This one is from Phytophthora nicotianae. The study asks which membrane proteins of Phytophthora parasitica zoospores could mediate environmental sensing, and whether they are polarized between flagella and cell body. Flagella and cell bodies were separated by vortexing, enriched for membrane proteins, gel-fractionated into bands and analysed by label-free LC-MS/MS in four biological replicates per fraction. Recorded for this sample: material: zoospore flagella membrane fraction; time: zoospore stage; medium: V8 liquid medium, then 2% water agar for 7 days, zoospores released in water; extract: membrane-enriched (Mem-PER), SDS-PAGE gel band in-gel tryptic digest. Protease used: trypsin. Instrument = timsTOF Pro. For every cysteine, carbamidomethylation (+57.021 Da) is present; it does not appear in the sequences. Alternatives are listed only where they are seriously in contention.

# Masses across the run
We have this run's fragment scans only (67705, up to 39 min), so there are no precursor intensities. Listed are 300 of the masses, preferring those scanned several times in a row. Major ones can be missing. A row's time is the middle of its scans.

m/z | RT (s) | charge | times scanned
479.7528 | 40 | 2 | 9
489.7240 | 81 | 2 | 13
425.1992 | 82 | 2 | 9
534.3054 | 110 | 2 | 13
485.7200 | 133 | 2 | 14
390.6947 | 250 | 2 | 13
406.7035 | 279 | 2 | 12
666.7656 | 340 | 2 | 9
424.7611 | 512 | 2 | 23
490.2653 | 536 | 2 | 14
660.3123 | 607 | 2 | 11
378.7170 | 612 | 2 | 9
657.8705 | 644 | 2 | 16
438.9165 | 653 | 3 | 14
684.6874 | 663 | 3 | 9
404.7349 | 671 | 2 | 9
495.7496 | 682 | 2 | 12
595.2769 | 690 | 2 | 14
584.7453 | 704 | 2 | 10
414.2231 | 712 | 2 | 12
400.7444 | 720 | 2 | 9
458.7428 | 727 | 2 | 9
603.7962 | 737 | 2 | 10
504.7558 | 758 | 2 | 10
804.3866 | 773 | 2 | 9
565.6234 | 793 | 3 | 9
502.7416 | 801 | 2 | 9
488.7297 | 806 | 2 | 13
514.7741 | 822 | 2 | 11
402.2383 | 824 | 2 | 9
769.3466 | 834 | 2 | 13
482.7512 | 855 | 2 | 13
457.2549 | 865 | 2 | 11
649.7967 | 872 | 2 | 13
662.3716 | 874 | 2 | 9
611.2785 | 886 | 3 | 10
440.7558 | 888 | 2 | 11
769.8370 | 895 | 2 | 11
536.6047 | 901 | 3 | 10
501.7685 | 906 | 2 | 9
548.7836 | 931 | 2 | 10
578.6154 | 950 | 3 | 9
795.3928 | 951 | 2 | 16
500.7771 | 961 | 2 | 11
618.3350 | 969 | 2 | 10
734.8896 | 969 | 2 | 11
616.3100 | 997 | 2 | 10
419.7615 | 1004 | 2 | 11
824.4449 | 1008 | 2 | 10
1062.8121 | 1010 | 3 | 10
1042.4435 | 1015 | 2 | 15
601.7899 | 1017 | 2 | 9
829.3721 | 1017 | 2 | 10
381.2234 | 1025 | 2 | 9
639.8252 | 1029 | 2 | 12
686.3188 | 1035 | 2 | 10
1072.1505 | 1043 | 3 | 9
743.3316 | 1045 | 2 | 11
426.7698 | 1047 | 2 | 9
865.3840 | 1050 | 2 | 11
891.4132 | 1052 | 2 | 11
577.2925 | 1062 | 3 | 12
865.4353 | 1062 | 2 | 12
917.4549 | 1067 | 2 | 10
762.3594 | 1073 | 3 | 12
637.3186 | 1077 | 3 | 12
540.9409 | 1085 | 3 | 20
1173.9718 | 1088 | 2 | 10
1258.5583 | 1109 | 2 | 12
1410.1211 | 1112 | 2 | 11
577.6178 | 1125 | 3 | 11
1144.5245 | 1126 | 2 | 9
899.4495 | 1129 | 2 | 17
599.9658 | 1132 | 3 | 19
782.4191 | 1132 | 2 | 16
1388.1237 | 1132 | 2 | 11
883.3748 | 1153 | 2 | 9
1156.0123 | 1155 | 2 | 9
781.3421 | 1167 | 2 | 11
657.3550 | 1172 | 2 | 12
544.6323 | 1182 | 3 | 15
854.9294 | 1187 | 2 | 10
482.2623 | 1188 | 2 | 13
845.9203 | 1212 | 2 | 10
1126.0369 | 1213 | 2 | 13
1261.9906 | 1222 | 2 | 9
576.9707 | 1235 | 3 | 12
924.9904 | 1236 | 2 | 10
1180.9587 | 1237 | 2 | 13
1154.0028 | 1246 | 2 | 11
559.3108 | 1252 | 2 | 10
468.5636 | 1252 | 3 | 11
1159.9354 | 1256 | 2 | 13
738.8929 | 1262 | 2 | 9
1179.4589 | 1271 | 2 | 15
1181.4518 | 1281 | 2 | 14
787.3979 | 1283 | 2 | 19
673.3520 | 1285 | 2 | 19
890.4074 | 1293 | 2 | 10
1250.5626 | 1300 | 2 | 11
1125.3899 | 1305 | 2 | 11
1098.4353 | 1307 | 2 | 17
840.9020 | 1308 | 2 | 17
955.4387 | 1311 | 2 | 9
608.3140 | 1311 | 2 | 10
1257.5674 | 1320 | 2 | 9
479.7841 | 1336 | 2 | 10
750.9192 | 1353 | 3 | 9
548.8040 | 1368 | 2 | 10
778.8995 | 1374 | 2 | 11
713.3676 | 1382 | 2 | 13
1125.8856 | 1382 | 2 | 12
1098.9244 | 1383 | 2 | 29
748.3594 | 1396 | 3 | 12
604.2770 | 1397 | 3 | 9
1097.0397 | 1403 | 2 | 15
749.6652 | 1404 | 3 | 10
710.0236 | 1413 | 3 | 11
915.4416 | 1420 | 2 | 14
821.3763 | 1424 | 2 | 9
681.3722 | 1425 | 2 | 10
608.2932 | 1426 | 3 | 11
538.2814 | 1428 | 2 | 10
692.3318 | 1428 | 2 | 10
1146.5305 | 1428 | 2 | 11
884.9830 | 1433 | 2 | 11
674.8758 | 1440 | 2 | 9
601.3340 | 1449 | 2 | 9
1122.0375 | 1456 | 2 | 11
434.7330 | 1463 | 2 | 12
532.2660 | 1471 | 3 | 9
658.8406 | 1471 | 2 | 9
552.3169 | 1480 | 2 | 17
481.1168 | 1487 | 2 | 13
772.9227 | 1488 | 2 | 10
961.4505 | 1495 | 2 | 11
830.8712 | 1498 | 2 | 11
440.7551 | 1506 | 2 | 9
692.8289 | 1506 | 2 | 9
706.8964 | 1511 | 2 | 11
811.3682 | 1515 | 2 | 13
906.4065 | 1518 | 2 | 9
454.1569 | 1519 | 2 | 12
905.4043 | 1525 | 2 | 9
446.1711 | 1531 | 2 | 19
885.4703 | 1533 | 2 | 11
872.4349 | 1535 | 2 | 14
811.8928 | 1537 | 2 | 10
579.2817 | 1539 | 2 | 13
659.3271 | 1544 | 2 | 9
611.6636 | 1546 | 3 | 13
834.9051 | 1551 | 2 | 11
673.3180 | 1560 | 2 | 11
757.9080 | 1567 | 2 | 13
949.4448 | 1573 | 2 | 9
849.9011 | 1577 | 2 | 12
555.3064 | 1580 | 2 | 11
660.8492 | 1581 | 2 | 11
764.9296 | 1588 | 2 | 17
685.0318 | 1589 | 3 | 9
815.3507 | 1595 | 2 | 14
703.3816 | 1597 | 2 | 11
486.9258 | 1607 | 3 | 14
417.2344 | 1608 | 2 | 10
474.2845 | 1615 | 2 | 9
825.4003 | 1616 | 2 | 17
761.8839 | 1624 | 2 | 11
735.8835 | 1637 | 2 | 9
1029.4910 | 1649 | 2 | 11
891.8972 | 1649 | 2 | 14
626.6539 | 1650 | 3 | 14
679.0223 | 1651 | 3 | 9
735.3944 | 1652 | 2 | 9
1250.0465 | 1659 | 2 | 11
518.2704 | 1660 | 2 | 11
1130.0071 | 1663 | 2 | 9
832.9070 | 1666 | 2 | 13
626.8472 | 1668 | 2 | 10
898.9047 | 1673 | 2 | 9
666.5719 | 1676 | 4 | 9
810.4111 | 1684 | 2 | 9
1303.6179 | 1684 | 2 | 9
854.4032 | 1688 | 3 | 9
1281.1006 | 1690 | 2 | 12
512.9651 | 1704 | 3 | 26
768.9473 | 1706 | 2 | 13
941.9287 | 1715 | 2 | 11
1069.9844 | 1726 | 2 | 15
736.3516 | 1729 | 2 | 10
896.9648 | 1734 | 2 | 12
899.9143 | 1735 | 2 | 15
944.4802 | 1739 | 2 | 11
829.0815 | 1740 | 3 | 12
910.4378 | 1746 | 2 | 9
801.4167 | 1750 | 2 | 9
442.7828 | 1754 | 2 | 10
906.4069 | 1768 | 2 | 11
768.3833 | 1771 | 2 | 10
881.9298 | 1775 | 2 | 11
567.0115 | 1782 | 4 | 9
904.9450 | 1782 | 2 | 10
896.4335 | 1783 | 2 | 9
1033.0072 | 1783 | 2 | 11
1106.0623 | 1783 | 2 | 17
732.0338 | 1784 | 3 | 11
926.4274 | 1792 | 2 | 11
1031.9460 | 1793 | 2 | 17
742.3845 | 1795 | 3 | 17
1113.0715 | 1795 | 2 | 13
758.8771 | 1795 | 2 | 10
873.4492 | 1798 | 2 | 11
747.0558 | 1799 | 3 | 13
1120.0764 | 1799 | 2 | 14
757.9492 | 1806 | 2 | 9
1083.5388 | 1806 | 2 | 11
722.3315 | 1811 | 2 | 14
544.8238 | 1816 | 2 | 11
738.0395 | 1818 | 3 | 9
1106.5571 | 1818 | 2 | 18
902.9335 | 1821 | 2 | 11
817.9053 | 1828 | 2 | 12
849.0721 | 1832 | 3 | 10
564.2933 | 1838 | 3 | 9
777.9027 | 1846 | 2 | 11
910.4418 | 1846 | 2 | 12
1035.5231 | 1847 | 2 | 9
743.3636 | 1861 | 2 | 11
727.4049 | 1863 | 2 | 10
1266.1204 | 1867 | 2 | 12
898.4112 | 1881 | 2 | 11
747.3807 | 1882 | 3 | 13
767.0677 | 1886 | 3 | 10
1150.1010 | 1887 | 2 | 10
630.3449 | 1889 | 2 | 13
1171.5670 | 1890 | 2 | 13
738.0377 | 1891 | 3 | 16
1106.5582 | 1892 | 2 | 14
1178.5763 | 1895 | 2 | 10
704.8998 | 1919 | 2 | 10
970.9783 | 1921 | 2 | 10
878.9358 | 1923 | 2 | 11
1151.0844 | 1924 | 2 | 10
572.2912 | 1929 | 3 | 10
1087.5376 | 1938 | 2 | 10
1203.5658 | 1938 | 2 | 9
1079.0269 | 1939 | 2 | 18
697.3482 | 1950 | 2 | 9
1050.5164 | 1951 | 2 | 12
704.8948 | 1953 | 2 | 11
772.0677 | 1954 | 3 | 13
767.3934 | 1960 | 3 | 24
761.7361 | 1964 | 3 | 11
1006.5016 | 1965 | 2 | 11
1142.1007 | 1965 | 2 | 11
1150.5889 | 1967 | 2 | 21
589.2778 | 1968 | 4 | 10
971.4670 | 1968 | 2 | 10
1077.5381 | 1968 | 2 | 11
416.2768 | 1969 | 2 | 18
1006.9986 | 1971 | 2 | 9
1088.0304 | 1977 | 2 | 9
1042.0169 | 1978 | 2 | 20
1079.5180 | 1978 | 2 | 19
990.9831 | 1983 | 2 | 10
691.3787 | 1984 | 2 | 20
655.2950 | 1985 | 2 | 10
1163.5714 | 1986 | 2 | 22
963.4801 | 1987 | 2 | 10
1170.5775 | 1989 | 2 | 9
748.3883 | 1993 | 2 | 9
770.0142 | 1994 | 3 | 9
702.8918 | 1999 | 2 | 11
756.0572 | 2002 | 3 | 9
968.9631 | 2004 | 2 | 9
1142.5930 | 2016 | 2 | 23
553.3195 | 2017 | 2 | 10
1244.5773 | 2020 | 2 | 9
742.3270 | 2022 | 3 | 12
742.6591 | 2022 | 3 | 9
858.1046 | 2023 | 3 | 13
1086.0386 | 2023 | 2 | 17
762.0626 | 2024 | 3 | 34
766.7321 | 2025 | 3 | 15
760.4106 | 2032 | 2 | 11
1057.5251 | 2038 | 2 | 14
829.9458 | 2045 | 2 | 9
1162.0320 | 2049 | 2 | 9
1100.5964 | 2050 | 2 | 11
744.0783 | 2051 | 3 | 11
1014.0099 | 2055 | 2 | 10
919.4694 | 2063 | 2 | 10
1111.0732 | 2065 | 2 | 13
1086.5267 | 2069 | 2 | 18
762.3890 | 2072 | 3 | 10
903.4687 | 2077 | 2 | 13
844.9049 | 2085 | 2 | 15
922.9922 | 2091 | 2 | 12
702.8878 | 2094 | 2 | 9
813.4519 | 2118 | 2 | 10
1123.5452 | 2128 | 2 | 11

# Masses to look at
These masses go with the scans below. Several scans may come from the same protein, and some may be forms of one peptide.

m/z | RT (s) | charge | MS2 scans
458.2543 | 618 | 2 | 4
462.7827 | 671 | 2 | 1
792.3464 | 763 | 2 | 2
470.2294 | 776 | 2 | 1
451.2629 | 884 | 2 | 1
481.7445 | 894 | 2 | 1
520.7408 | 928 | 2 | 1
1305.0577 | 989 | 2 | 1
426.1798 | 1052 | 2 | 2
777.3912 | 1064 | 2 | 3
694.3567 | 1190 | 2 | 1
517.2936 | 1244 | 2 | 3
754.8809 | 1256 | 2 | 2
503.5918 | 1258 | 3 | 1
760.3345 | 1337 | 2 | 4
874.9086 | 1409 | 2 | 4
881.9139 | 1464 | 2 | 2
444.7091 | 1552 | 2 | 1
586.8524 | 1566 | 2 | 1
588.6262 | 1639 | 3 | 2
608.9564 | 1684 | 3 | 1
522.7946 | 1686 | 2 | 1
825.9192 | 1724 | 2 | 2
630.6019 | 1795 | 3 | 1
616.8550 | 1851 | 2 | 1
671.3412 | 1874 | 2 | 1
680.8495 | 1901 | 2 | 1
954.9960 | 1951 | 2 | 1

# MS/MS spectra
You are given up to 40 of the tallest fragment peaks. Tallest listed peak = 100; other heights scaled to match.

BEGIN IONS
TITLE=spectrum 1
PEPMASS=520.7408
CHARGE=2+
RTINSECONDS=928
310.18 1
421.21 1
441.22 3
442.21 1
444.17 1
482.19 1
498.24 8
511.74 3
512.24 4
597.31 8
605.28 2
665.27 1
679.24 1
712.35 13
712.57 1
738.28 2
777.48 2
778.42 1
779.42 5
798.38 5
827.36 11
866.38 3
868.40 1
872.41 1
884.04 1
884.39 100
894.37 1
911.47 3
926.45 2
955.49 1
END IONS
Peptide: GVGDDVGMYK (confidence 99%)
Peak annotations: y2 = 310.18, y3 = 441.22, y4 = 498.24, y5 = 597.31, y7 = 827.36, y8 = 884.39, b5 = 444.17, b9 = 894.37, y8-H2O = 866.38, precursor-H2O 2+ = 511.74, precursor-NH3 2+ = 512.24

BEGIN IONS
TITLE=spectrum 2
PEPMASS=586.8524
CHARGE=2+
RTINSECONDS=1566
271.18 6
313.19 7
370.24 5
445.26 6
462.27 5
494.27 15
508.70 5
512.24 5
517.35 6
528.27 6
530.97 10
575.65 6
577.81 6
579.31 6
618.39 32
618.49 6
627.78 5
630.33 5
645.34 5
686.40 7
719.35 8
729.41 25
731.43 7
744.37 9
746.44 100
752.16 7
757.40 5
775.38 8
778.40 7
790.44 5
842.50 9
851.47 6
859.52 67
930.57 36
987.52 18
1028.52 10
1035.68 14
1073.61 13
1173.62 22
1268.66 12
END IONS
Peptide: ELALQTSAIVK (confidence 90%)
Peak annotations: y6 = 618.39, y7 = 746.44, y8 = 859.52, y9 = 930.57, y7-NH3 = 729.41, y8-NH3 = 842.50

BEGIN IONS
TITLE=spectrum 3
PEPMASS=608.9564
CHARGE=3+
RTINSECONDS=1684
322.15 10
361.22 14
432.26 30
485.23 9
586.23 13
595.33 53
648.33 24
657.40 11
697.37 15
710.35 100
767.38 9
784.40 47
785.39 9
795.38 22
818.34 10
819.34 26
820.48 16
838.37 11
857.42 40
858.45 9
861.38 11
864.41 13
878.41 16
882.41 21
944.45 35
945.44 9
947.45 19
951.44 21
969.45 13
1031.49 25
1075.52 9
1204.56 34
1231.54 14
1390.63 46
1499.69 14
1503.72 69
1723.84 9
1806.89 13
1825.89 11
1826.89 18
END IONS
Peptide: TGYLWEQYSGDIHAGK (confidence 99%)
Peak annotations: y7 = 697.37, y8 = 784.40, y9 = 947.45, y10 = 1075.52, y11 = 1204.56, y12 = 1390.63, y13 = 1503.72, y15 = 1723.84, b3 = 322.15, b7 = 878.41, b7-NH3 = 861.38

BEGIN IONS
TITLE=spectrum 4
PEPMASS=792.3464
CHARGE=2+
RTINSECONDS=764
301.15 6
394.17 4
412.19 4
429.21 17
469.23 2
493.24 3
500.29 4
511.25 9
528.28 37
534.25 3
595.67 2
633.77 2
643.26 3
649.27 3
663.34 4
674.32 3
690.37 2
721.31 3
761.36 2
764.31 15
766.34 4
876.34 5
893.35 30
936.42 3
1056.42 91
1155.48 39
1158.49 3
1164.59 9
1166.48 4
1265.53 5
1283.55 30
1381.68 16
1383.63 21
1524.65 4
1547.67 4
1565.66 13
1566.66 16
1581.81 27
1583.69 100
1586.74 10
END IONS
Peptide: SNVQVYEDDEETR (confidence 99%)
Peak annotations: y4 = 534.25, y6 = 764.31, y7 = 893.35, y8 = 1056.42, y9 = 1155.48, y10 = 1283.55, b3 = 301.15, b4 = 429.21, b5 = 528.28, y10-H2O = 1265.53, y10-NH3 2+ = 633.77, b4-NH3 = 412.19, b5-NH3 = 511.25, b6-NH3 = 674.32, a5 = 500.29, precursor = 1583.69

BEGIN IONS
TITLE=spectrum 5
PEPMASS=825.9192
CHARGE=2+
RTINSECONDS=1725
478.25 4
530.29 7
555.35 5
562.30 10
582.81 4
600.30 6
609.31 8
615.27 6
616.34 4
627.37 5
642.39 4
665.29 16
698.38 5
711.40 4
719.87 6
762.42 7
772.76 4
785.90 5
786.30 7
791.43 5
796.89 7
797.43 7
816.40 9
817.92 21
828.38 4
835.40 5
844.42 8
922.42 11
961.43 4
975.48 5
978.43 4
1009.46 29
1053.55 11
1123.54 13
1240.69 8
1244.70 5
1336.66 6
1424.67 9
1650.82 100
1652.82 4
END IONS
Peptide: LISNTLSSGLDDYPR (confidence 90%)
Peak annotations: y5 = 665.29, y7 = 835.40, y8 = 922.42, y9 = 1009.46, y13 = 1424.67, b6 = 642.39, b7-H2O = 711.40

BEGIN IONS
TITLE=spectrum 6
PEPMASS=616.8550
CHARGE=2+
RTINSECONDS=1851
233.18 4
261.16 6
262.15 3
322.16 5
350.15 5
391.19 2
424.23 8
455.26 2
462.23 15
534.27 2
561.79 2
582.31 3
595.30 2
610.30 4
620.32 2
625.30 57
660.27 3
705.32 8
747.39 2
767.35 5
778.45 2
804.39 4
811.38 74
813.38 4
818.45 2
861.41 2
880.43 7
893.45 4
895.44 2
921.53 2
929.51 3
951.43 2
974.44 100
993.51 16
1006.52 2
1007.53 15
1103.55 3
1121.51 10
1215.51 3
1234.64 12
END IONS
Peptide: unassigned

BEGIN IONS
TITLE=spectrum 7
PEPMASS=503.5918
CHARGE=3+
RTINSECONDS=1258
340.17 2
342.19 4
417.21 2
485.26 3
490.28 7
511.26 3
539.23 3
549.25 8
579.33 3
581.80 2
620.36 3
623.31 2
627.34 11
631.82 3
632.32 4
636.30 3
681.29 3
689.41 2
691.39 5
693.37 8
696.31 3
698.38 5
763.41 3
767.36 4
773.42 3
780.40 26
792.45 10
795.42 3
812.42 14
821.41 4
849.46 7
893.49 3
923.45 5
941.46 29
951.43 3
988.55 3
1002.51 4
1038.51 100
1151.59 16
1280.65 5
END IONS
Peptide: EVELPENAHFAPR (confidence 99%)
Peak annotations: y4 = 490.28, y5 = 627.34, y6 = 698.38, y7 = 812.42, y8 = 941.46, y9 = 1038.51, y10 = 1151.59, y11 = 1280.65, y8-H2O = 923.45, y11-H2O 2+ = 631.82, y11-NH3 2+ = 632.32, internal PENAH = 549.25, internal PENAHF = 696.31

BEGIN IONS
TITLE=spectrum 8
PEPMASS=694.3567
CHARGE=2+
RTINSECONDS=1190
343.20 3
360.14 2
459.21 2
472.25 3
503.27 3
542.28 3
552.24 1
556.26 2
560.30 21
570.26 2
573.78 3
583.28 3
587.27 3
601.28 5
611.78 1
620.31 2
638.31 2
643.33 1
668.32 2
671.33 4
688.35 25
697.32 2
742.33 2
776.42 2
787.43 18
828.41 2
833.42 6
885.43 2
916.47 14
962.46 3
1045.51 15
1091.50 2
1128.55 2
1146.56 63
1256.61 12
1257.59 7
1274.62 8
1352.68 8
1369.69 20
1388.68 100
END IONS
Peptide: IQTEEVQGWAAR (confidence 99%)
Peak annotations: y4 = 503.27, y5 = 560.30, y6 = 688.35, y7 = 787.43, y8 = 916.47, y9 = 1045.51, y10 = 1146.56, y10 2+ = 573.78, y11 = 1274.62, b3 = 343.20, b5 = 601.28, b7 = 828.41, b8 = 885.43, y6-NH3 = 671.33, y10-H2O = 1128.55, y11-H2O = 1256.61, y11-NH3 = 1257.59, b5-H2O = 583.28, internal TEE = 360.14, internal TEEV = 459.21

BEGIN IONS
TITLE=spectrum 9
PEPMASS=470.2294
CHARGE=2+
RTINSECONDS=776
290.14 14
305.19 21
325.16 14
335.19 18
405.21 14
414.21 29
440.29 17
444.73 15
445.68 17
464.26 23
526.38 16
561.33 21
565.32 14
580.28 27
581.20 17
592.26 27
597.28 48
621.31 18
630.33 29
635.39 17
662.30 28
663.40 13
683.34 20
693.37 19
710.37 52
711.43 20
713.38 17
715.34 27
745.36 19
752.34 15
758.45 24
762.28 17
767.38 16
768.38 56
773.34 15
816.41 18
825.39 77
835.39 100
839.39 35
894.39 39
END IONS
Peptide: NDLQYMR (confidence 50%)
Peak annotations: y4 = 597.28, y5 = 710.37, y6 = 825.39

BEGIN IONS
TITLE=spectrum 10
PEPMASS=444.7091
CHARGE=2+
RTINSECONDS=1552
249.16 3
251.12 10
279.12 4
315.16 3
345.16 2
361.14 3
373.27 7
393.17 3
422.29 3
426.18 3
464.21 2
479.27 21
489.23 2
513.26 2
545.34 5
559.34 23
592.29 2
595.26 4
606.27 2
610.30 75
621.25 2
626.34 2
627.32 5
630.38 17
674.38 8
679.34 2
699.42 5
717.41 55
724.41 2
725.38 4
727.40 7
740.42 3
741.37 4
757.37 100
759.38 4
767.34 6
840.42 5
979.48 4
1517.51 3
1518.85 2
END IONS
Peptide: MFMFNAK (confidence 95%)
Peak annotations: y4 = 479.27, y5 = 610.30, y6 = 757.37, b2 = 279.12, y3-NH3 = 315.16, a2 = 251.12

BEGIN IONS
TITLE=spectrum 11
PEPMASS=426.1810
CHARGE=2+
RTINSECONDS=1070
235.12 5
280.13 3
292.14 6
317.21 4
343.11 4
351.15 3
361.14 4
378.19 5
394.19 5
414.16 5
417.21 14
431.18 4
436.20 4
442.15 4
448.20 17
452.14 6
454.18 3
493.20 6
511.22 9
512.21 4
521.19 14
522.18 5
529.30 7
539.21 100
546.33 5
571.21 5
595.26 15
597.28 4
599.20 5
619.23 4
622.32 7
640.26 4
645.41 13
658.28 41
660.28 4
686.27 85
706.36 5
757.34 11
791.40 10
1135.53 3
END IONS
Peptide: unidentified

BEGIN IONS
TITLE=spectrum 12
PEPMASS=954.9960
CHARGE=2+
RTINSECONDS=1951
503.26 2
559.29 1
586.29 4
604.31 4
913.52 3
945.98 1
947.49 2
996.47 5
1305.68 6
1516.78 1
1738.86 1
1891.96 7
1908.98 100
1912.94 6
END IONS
Peptide: LGGFQTPIVGSASIEMSSK (confidence 60%)
Peak annotations: y10 = 996.47, y13 = 1305.68, y17 = 1738.86, b5 = 503.26, b6 = 604.31, b9 = 913.52, y15-H2O = 1516.78, b6-H2O = 586.29, precursor-H2O 2+ = 945.98, precursor = 1908.98

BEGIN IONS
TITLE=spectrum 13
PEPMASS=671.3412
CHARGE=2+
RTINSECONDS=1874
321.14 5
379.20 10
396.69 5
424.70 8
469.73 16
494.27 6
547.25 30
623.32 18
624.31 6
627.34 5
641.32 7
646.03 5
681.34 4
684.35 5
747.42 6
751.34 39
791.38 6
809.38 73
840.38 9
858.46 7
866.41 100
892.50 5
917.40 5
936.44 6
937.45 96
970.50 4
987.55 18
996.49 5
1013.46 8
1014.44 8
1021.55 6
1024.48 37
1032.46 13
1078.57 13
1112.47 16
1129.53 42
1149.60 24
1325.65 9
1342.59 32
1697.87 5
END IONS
Peptide: LVPPPSPFGEGASS (confidence 99%)
Peak annotations: y4 = 321.14, y8 = 751.34, y11 = 1032.46, y12 = 1129.53, b9 = 892.50, b10 = 1021.55, b11 = 1078.57, b12 = 1149.60, y10-H2O = 917.40, internal PPPS = 379.20, internal PPPSPF = 623.32

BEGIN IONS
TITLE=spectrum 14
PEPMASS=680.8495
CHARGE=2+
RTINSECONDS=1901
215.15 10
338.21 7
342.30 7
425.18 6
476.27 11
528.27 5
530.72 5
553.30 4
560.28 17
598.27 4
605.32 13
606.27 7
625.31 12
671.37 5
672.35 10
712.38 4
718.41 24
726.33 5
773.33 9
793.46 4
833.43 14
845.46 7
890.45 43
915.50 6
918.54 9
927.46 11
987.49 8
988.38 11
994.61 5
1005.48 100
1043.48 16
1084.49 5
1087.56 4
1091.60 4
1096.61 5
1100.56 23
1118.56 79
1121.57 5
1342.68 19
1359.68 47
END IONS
Peptide: ELLDGDLESELK (confidence 99%)
Peak annotations: y4 = 476.27, y5 = 605.32, y6 = 718.41, y7 = 833.43, y8 = 890.45, y9 = 1005.48, y10 = 1118.56, b5 = 528.27, y10-H2O = 1100.56, b3-H2O = 338.21

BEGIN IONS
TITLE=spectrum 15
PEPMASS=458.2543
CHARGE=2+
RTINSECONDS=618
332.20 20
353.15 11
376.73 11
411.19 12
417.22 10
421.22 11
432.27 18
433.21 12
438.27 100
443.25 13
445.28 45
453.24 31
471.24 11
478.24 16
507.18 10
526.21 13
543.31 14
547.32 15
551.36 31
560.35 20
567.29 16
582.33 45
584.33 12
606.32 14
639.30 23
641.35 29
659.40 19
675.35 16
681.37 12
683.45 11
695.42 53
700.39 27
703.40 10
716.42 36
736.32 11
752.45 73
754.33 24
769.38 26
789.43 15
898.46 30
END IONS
Peptide: YGLHIGQK (confidence 99%)
Peak annotations: y3 = 332.20, y4 = 445.28, y5 = 582.33, y6 = 695.42, y7 = 752.45, y7 2+ = 376.73, b4 = 471.24, b5 = 584.33, b6 = 641.35

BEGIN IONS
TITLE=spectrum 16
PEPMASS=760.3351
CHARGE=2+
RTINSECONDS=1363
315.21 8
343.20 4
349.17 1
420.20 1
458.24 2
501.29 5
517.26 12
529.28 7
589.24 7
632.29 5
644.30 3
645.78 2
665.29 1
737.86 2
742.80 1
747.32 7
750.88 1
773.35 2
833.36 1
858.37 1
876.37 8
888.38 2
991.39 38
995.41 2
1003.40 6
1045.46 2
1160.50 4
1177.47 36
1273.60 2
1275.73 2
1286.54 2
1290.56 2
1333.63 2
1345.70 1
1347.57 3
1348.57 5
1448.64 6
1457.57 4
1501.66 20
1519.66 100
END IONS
Peptide: ATGLWDEDDPADSK (confidence 99%)
Peak annotations: y3 = 349.17, y5 = 517.26, y6 = 632.29, y7 = 747.32, y8 = 876.37, y9 = 991.39, y10 = 1177.47, y10 2+ = 589.24, y11 = 1290.56, y11 2+ = 645.78, y12 = 1347.57, y13 = 1448.64, b4 = 343.20, b5 = 529.28, b6 = 644.30, b7 = 773.35, b8 = 888.38, b9 = 1003.40, b12 = 1286.54, y12-H2O 2+ = 665.29, a4 = 315.21, a5 = 501.29, precursor = 1519.66, internal TGLW = 458.24, y12 isotope = 1348.57

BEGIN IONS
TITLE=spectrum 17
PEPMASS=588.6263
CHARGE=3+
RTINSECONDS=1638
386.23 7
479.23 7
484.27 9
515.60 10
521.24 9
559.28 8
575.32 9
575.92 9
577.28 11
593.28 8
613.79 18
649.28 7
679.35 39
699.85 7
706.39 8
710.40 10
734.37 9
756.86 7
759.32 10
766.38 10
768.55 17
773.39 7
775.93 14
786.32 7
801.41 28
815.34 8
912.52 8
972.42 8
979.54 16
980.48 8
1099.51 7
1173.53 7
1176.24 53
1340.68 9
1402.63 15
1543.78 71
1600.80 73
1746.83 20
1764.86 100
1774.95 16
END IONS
Peptide: YGWLQHDGTNFGLQK (confidence 90%)
Peak annotations: y6 = 706.39, y12 2+ = 679.35, y13 = 1543.78, y14 = 1600.80, y5-NH3 = 575.32, y10-NH3 = 1099.51, y11-H2O 2+ = 613.79, y12-NH3 = 1340.68

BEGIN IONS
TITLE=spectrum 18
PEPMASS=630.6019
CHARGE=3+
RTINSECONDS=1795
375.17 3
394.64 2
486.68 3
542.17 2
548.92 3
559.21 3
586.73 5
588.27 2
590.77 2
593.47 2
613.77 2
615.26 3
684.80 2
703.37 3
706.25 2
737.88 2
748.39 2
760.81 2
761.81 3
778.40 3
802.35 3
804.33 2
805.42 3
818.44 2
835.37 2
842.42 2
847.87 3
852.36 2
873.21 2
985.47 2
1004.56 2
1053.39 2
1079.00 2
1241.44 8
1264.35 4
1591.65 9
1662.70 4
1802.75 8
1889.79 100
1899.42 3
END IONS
Peptide: none found

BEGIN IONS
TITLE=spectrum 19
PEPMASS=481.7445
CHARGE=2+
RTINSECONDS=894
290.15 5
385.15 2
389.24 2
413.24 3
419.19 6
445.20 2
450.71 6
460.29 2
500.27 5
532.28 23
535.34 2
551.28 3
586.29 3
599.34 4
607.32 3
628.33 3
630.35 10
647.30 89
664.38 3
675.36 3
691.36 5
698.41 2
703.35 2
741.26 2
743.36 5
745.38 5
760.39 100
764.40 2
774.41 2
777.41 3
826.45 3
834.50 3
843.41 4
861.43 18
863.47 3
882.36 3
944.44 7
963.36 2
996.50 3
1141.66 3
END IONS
Peptide: TTIDLEDR (confidence 99%)
Peak annotations: y2 = 290.15, y3 = 419.19, y4 = 532.28, y5 = 647.30, y6 = 760.39, y7 = 861.43, y6-NH3 = 743.36, y7-H2O = 843.41

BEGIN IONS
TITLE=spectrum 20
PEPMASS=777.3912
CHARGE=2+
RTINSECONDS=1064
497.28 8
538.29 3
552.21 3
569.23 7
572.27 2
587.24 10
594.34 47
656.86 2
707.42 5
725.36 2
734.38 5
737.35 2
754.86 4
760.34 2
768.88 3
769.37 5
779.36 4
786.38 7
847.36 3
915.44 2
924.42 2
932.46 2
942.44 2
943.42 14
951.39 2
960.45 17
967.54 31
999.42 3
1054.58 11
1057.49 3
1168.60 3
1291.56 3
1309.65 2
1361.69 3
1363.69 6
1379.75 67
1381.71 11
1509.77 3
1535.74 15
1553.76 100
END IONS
Peptide: SSPNNSPYLPPPAGR (confidence 90%)
Peak annotations: y5 = 497.28, y6 = 594.34, y7 = 707.42, y9 = 967.54, y10 = 1054.58, y11 = 1168.60, b6 = 587.24, b8 = 847.36, b9 = 960.45, b10 = 1057.49, y13-H2O = 1361.69, y14-NH3 2+ = 725.36, b6-H2O = 569.23, b9-H2O = 942.44, b9-NH3 = 943.42, a9 = 932.46, precursor-NH3 2+ = 768.88

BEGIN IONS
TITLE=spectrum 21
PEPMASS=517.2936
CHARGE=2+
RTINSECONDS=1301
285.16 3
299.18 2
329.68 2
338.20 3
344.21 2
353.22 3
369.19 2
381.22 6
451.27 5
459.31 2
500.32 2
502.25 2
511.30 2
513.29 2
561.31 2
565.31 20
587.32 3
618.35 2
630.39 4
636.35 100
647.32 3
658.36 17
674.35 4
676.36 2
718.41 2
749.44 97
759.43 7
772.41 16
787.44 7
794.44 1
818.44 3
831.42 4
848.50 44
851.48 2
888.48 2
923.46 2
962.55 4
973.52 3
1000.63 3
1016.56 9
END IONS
Peptide: ANVIANIYR (confidence 99%)
Peak annotations: y3 = 451.27, y4 = 565.31, y5 = 636.35, y6 = 749.44, y7 = 848.50, y8 = 962.55, b3 = 285.16

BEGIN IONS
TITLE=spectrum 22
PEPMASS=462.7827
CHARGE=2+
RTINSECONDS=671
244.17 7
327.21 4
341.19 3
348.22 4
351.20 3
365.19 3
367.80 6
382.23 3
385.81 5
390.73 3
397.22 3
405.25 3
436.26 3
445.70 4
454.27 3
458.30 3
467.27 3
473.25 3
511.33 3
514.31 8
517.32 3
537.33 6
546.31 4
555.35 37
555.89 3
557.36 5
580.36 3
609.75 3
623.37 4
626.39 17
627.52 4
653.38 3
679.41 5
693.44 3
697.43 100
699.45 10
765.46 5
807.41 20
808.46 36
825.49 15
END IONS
Peptide: VQAAPLTPK (confidence 99%)
Peak annotations: y4 = 458.30, y5 = 555.35, y6 = 626.39, y7 = 697.43, y8 = 825.49, y3-H2O = 327.21, y7-H2O = 679.41, y8-NH3 = 808.46, precursor-NH3 2+ = 454.27

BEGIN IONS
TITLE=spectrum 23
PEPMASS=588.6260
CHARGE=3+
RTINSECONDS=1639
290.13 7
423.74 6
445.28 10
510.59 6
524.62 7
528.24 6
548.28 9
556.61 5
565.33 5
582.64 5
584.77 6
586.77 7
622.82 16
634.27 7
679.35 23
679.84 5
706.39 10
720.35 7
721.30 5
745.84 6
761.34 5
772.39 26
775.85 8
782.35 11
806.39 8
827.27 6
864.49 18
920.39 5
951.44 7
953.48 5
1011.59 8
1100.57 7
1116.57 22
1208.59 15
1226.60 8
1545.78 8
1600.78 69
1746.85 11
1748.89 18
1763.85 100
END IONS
The same precursor as scan 17 and at about the same time. Shared peaks include scan 17's y6, y12 2+ and y14.
Peptide: YGWLQHDGTNFGLQK (confidence 90%)
Peak annotations: y4 = 445.28, y6 = 706.39, y11 2+ = 622.82, y12 2+ = 679.35, y13 2+ = 772.39, y14 = 1600.78, y11-H2O = 1226.60, precursor = 1763.85

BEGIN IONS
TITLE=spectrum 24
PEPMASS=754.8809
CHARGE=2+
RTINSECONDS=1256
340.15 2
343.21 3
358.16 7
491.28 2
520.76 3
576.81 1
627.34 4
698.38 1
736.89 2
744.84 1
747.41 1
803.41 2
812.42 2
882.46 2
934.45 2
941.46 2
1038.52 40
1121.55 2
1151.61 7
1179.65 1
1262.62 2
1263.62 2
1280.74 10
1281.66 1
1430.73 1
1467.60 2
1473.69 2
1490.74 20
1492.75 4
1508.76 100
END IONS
Same neutral mass as scan 7, at another charge and at about the same time. Recurring here: that scan's y5, y6, y7, y8 and y9.
Peptide: EVELPENAHFAPR (confidence 99%)
Peak annotations: y3 = 343.21, y5 = 627.34, y6 = 698.38, y7 = 812.42, y8 = 941.46, y9 = 1038.52, b3 = 358.16, y11-NH3 = 1263.62, b3-H2O = 340.15, precursor = 1508.76

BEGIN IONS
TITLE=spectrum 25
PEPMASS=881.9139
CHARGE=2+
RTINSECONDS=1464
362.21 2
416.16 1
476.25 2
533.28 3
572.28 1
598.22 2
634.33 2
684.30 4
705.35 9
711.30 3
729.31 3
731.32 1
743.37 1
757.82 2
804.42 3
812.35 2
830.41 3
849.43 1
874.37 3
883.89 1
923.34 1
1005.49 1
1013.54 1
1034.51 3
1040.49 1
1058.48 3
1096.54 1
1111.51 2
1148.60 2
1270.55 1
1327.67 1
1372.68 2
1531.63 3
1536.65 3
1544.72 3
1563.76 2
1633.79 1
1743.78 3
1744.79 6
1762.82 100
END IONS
Peptide: no reliable match

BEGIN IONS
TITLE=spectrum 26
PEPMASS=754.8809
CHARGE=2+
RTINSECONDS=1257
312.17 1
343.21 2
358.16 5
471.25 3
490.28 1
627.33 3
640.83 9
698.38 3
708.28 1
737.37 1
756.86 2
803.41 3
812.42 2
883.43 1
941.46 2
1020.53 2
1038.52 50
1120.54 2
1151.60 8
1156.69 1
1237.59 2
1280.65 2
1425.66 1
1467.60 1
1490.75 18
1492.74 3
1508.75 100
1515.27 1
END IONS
Same precursor as scan 24 and at about the same time. The peaks in common include that scan's b3, y3, y5, y6, y7, y8 and y9.
Peptide: EVELPENAHFAPR (confidence 99%)
Peak annotations: y3 = 343.21, y4 = 490.28, y5 = 627.33, y6 = 698.38, y7 = 812.42, y8 = 941.46, y9 = 1038.52, y10 = 1151.60, y11 = 1280.65, y11 2+ = 640.83, b3 = 358.16, b4 = 471.25, b11 = 1237.59, precursor = 1508.75

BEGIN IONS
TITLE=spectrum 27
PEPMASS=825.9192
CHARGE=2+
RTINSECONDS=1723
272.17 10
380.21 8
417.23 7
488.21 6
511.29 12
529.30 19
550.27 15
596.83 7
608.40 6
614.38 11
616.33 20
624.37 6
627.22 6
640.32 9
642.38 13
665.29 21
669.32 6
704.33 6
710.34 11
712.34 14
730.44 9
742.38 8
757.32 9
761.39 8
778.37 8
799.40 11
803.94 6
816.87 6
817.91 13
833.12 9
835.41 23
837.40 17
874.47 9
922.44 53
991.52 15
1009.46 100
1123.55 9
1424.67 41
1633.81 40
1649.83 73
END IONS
Same precursor as scan 5 and at about the same time. The peaks in common include that scan's b6, y5, y7, y8, y9 and y13.
Peptide: LISNTLSSGLDDYPR (confidence 99%)
Peak annotations: y2 = 272.17, y4 = 550.27, y5 = 665.29, y6 = 778.37, y7 = 835.41, y8 = 922.44, y9 = 1009.46, y12 2+ = 669.32, y13 = 1424.67, b5 = 529.30, b6 = 642.38, y3-H2O = 417.23, y13-NH3 2+ = 704.33, b5-H2O = 511.29, b6-H2O = 624.37

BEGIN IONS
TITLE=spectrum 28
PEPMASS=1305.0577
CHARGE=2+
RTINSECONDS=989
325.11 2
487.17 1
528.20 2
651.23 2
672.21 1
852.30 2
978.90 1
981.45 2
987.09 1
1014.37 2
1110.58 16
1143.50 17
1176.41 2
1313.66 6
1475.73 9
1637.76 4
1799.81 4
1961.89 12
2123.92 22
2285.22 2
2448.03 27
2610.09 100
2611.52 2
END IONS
Peptide: unassigned

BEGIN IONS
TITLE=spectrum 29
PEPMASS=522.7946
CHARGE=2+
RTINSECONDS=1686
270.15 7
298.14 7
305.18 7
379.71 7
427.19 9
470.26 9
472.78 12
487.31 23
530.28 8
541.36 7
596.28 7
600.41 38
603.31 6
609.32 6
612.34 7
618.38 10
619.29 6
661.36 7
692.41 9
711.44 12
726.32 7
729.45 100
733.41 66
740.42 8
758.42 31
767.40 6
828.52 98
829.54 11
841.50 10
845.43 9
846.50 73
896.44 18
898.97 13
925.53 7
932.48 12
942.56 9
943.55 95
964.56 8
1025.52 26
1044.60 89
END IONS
Peptide: TPIDSLITGK (confidence 65%)
Peak annotations: y3 = 305.18, y6 = 618.38, y7 = 733.41, y8 = 846.50, y9 = 943.55, b7 = 740.42, y9-H2O = 925.53, precursor = 1044.60
Probable second peptide in the scan: TNVEINILK, charge 2, m/z 522.31; its peaks: y5 = 600.41, y6 = 729.45, y7 = 828.52, y8 = 942.56

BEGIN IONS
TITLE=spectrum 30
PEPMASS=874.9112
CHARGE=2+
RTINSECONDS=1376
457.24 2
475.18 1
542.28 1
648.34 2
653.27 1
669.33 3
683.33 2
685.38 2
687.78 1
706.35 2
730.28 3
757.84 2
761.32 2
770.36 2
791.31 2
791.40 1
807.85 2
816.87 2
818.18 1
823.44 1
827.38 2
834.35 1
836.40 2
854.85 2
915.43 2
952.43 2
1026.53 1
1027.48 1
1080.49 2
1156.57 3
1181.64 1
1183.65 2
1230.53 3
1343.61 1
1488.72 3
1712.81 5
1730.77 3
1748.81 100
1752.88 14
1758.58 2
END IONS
Peptide: KNYIEDTTDPDFYK (confidence 90%)
Peak annotations: y3 = 457.24, y5 = 669.33, y10 = 1230.53, y11 = 1343.61, b5 = 648.34, b9 = 1080.49, precursor = 1748.81

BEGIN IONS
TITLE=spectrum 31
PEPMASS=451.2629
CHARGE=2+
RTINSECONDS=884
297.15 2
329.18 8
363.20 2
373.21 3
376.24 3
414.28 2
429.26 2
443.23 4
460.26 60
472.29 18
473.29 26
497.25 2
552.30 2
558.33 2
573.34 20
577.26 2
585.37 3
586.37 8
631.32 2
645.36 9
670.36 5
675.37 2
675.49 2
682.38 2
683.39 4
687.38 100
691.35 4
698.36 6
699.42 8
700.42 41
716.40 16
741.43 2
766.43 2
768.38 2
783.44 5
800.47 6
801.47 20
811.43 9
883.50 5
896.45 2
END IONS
Peptide: TLNIPTSR (confidence 99%)
Peak annotations: y3 = 363.20, y4 = 460.26, y5 = 573.34, y6 = 687.38, y7 = 800.47, b3 = 329.18, y4-NH3 = 443.23, y6-NH3 = 670.36, y7-NH3 = 783.44

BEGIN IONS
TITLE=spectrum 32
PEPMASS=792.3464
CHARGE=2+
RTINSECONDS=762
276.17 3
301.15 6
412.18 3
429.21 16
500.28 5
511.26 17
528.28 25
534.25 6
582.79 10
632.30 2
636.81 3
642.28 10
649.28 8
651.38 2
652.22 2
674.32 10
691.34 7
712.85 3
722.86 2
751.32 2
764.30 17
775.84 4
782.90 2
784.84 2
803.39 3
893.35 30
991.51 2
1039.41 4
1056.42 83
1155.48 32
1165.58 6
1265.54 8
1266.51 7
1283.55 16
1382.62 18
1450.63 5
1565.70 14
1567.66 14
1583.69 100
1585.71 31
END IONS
The same precursor as scan 4 and at about the same time. Recurring here: scan 4's b4, b5, y4, y6, y7, y8, y9 and y10.
Peptide: SNVQVYEDDEETR (confidence 99%)
Peak annotations: y2 = 276.17, y4 = 534.25, y5 = 649.28, y6 = 764.30, y7 = 893.35, y8 = 1056.42, y9 = 1155.48, y10 = 1283.55, y10 2+ = 642.28, y11 = 1382.62, b3 = 301.15, b4 = 429.21, b5 = 528.28, b6 = 691.34, y10-H2O = 1265.54, y10-NH3 = 1266.51, b4-NH3 = 412.18, b5-NH3 = 511.26, b6-NH3 = 674.32, precursor = 1583.69

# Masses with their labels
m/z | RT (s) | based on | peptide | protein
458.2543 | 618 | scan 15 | YGLHIGQK | C2 domain-containing protein (W2LYU8)
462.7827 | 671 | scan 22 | VQAAPLTPK | Mannosyl-oligosaccharide glucosidase (W2I9E5)
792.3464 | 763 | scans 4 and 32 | SNVQVYEDDEETR | C2 domain-containing protein (W2LYU8)
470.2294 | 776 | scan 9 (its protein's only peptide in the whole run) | NDLQYMR (uncertain) | Dynein light chain roadblock (W2MJM3), if the peptide is right (rests on one peptide)
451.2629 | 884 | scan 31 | TLNIPTSR | C2 domain-containing protein (W2LYU8)
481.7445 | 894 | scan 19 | TTIDLEDR | C2 domain-containing protein (W2LYU8)
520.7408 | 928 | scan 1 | GVGDDVGMYK | C2 domain-containing protein (W2LYU8)
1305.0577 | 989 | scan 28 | unassigned | -
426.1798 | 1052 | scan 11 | unassigned | -
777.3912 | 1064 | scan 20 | SSPNNSPYLPPPAGR | C2 domain-containing protein (W2LYU8)
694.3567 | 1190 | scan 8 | IQTEEVQGWAAR | Mannosyl-oligosaccharide glucosidase (W2I9E5)
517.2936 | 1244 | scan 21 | ANVIANIYR | Mannosyl-oligosaccharide glucosidase (W2I9E5)
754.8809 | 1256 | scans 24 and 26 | EVELPENAHFAPR | C2 domain-containing protein (W2LYU8)
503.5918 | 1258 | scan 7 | EVELPENAHFAPR | C2 domain-containing protein (W2LYU8)
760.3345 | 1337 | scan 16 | ATGLWDEDDPADSK | C2 domain-containing protein (W2LYU8)
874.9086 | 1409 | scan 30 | KNYIEDTTDPDFYK | C2 domain-containing protein (W2LYU8)
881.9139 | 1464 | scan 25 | unassigned | -
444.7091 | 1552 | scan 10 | MFMFNAK | C2 domain-containing protein (W2LYU8)
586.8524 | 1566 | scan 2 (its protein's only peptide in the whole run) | ELALQTSAIVK | RNA helicase (W2FTQ9) (rests on one peptide)
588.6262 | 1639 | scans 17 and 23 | YGWLQHDGTNFGLQK | Mannosyl-oligosaccharide glucosidase (W2I9E5)
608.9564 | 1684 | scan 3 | TGYLWEQYSGDIHAGK | Mannosyl-oligosaccharide glucosidase (W2I9E5)
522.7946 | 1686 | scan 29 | TPIDSLITGK (uncertain) | Mannosyl-oligosaccharide glucosidase (W2I9E5), if the peptide is right
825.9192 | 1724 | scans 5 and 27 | LISNTLSSGLDDYPR | Mannosyl-oligosaccharide glucosidase (W2I9E5)
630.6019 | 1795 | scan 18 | unassigned | -
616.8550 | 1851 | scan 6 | unassigned | -
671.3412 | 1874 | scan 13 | LVPPPSPFGEGASS | C2 domain-containing protein (W2LYU8)
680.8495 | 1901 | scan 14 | ELLDGDLESELK | C2 domain-containing protein (W2LYU8)
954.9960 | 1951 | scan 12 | LGGFQTPIVGSASIEMSSK (uncertain) | C2 domain-containing protein (W2LYU8), if the peptide is right

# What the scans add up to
- Scans 1, 4, 7, 10, 13, 14, 15, 16, 19, 20, 24, 26, 30, 31 and 32: 12 peptides of C2 domain-containing protein (L917_01601, W2LYU8). These scans cover residues 510-523, 1115-1127, 1253-1264, 1271-1278, 1297-1306, 1381-1401, 1427-1434, 1462-1469, 1611-1623, 1643-1656 and 1698-1712 of its 1764 residues. Scan 12 may belong here too.
- Scans 3, 5, 8, 17, 21, 22, 23 and 27: 6 peptides of Mannosyl-oligosaccharide glucosidase (L916_16214, W2I9E5). These scans cover residues 115-129, 146-166, 578-592, 838-846 and 851-866 of its 892 residues. Scan 29 may belong here too.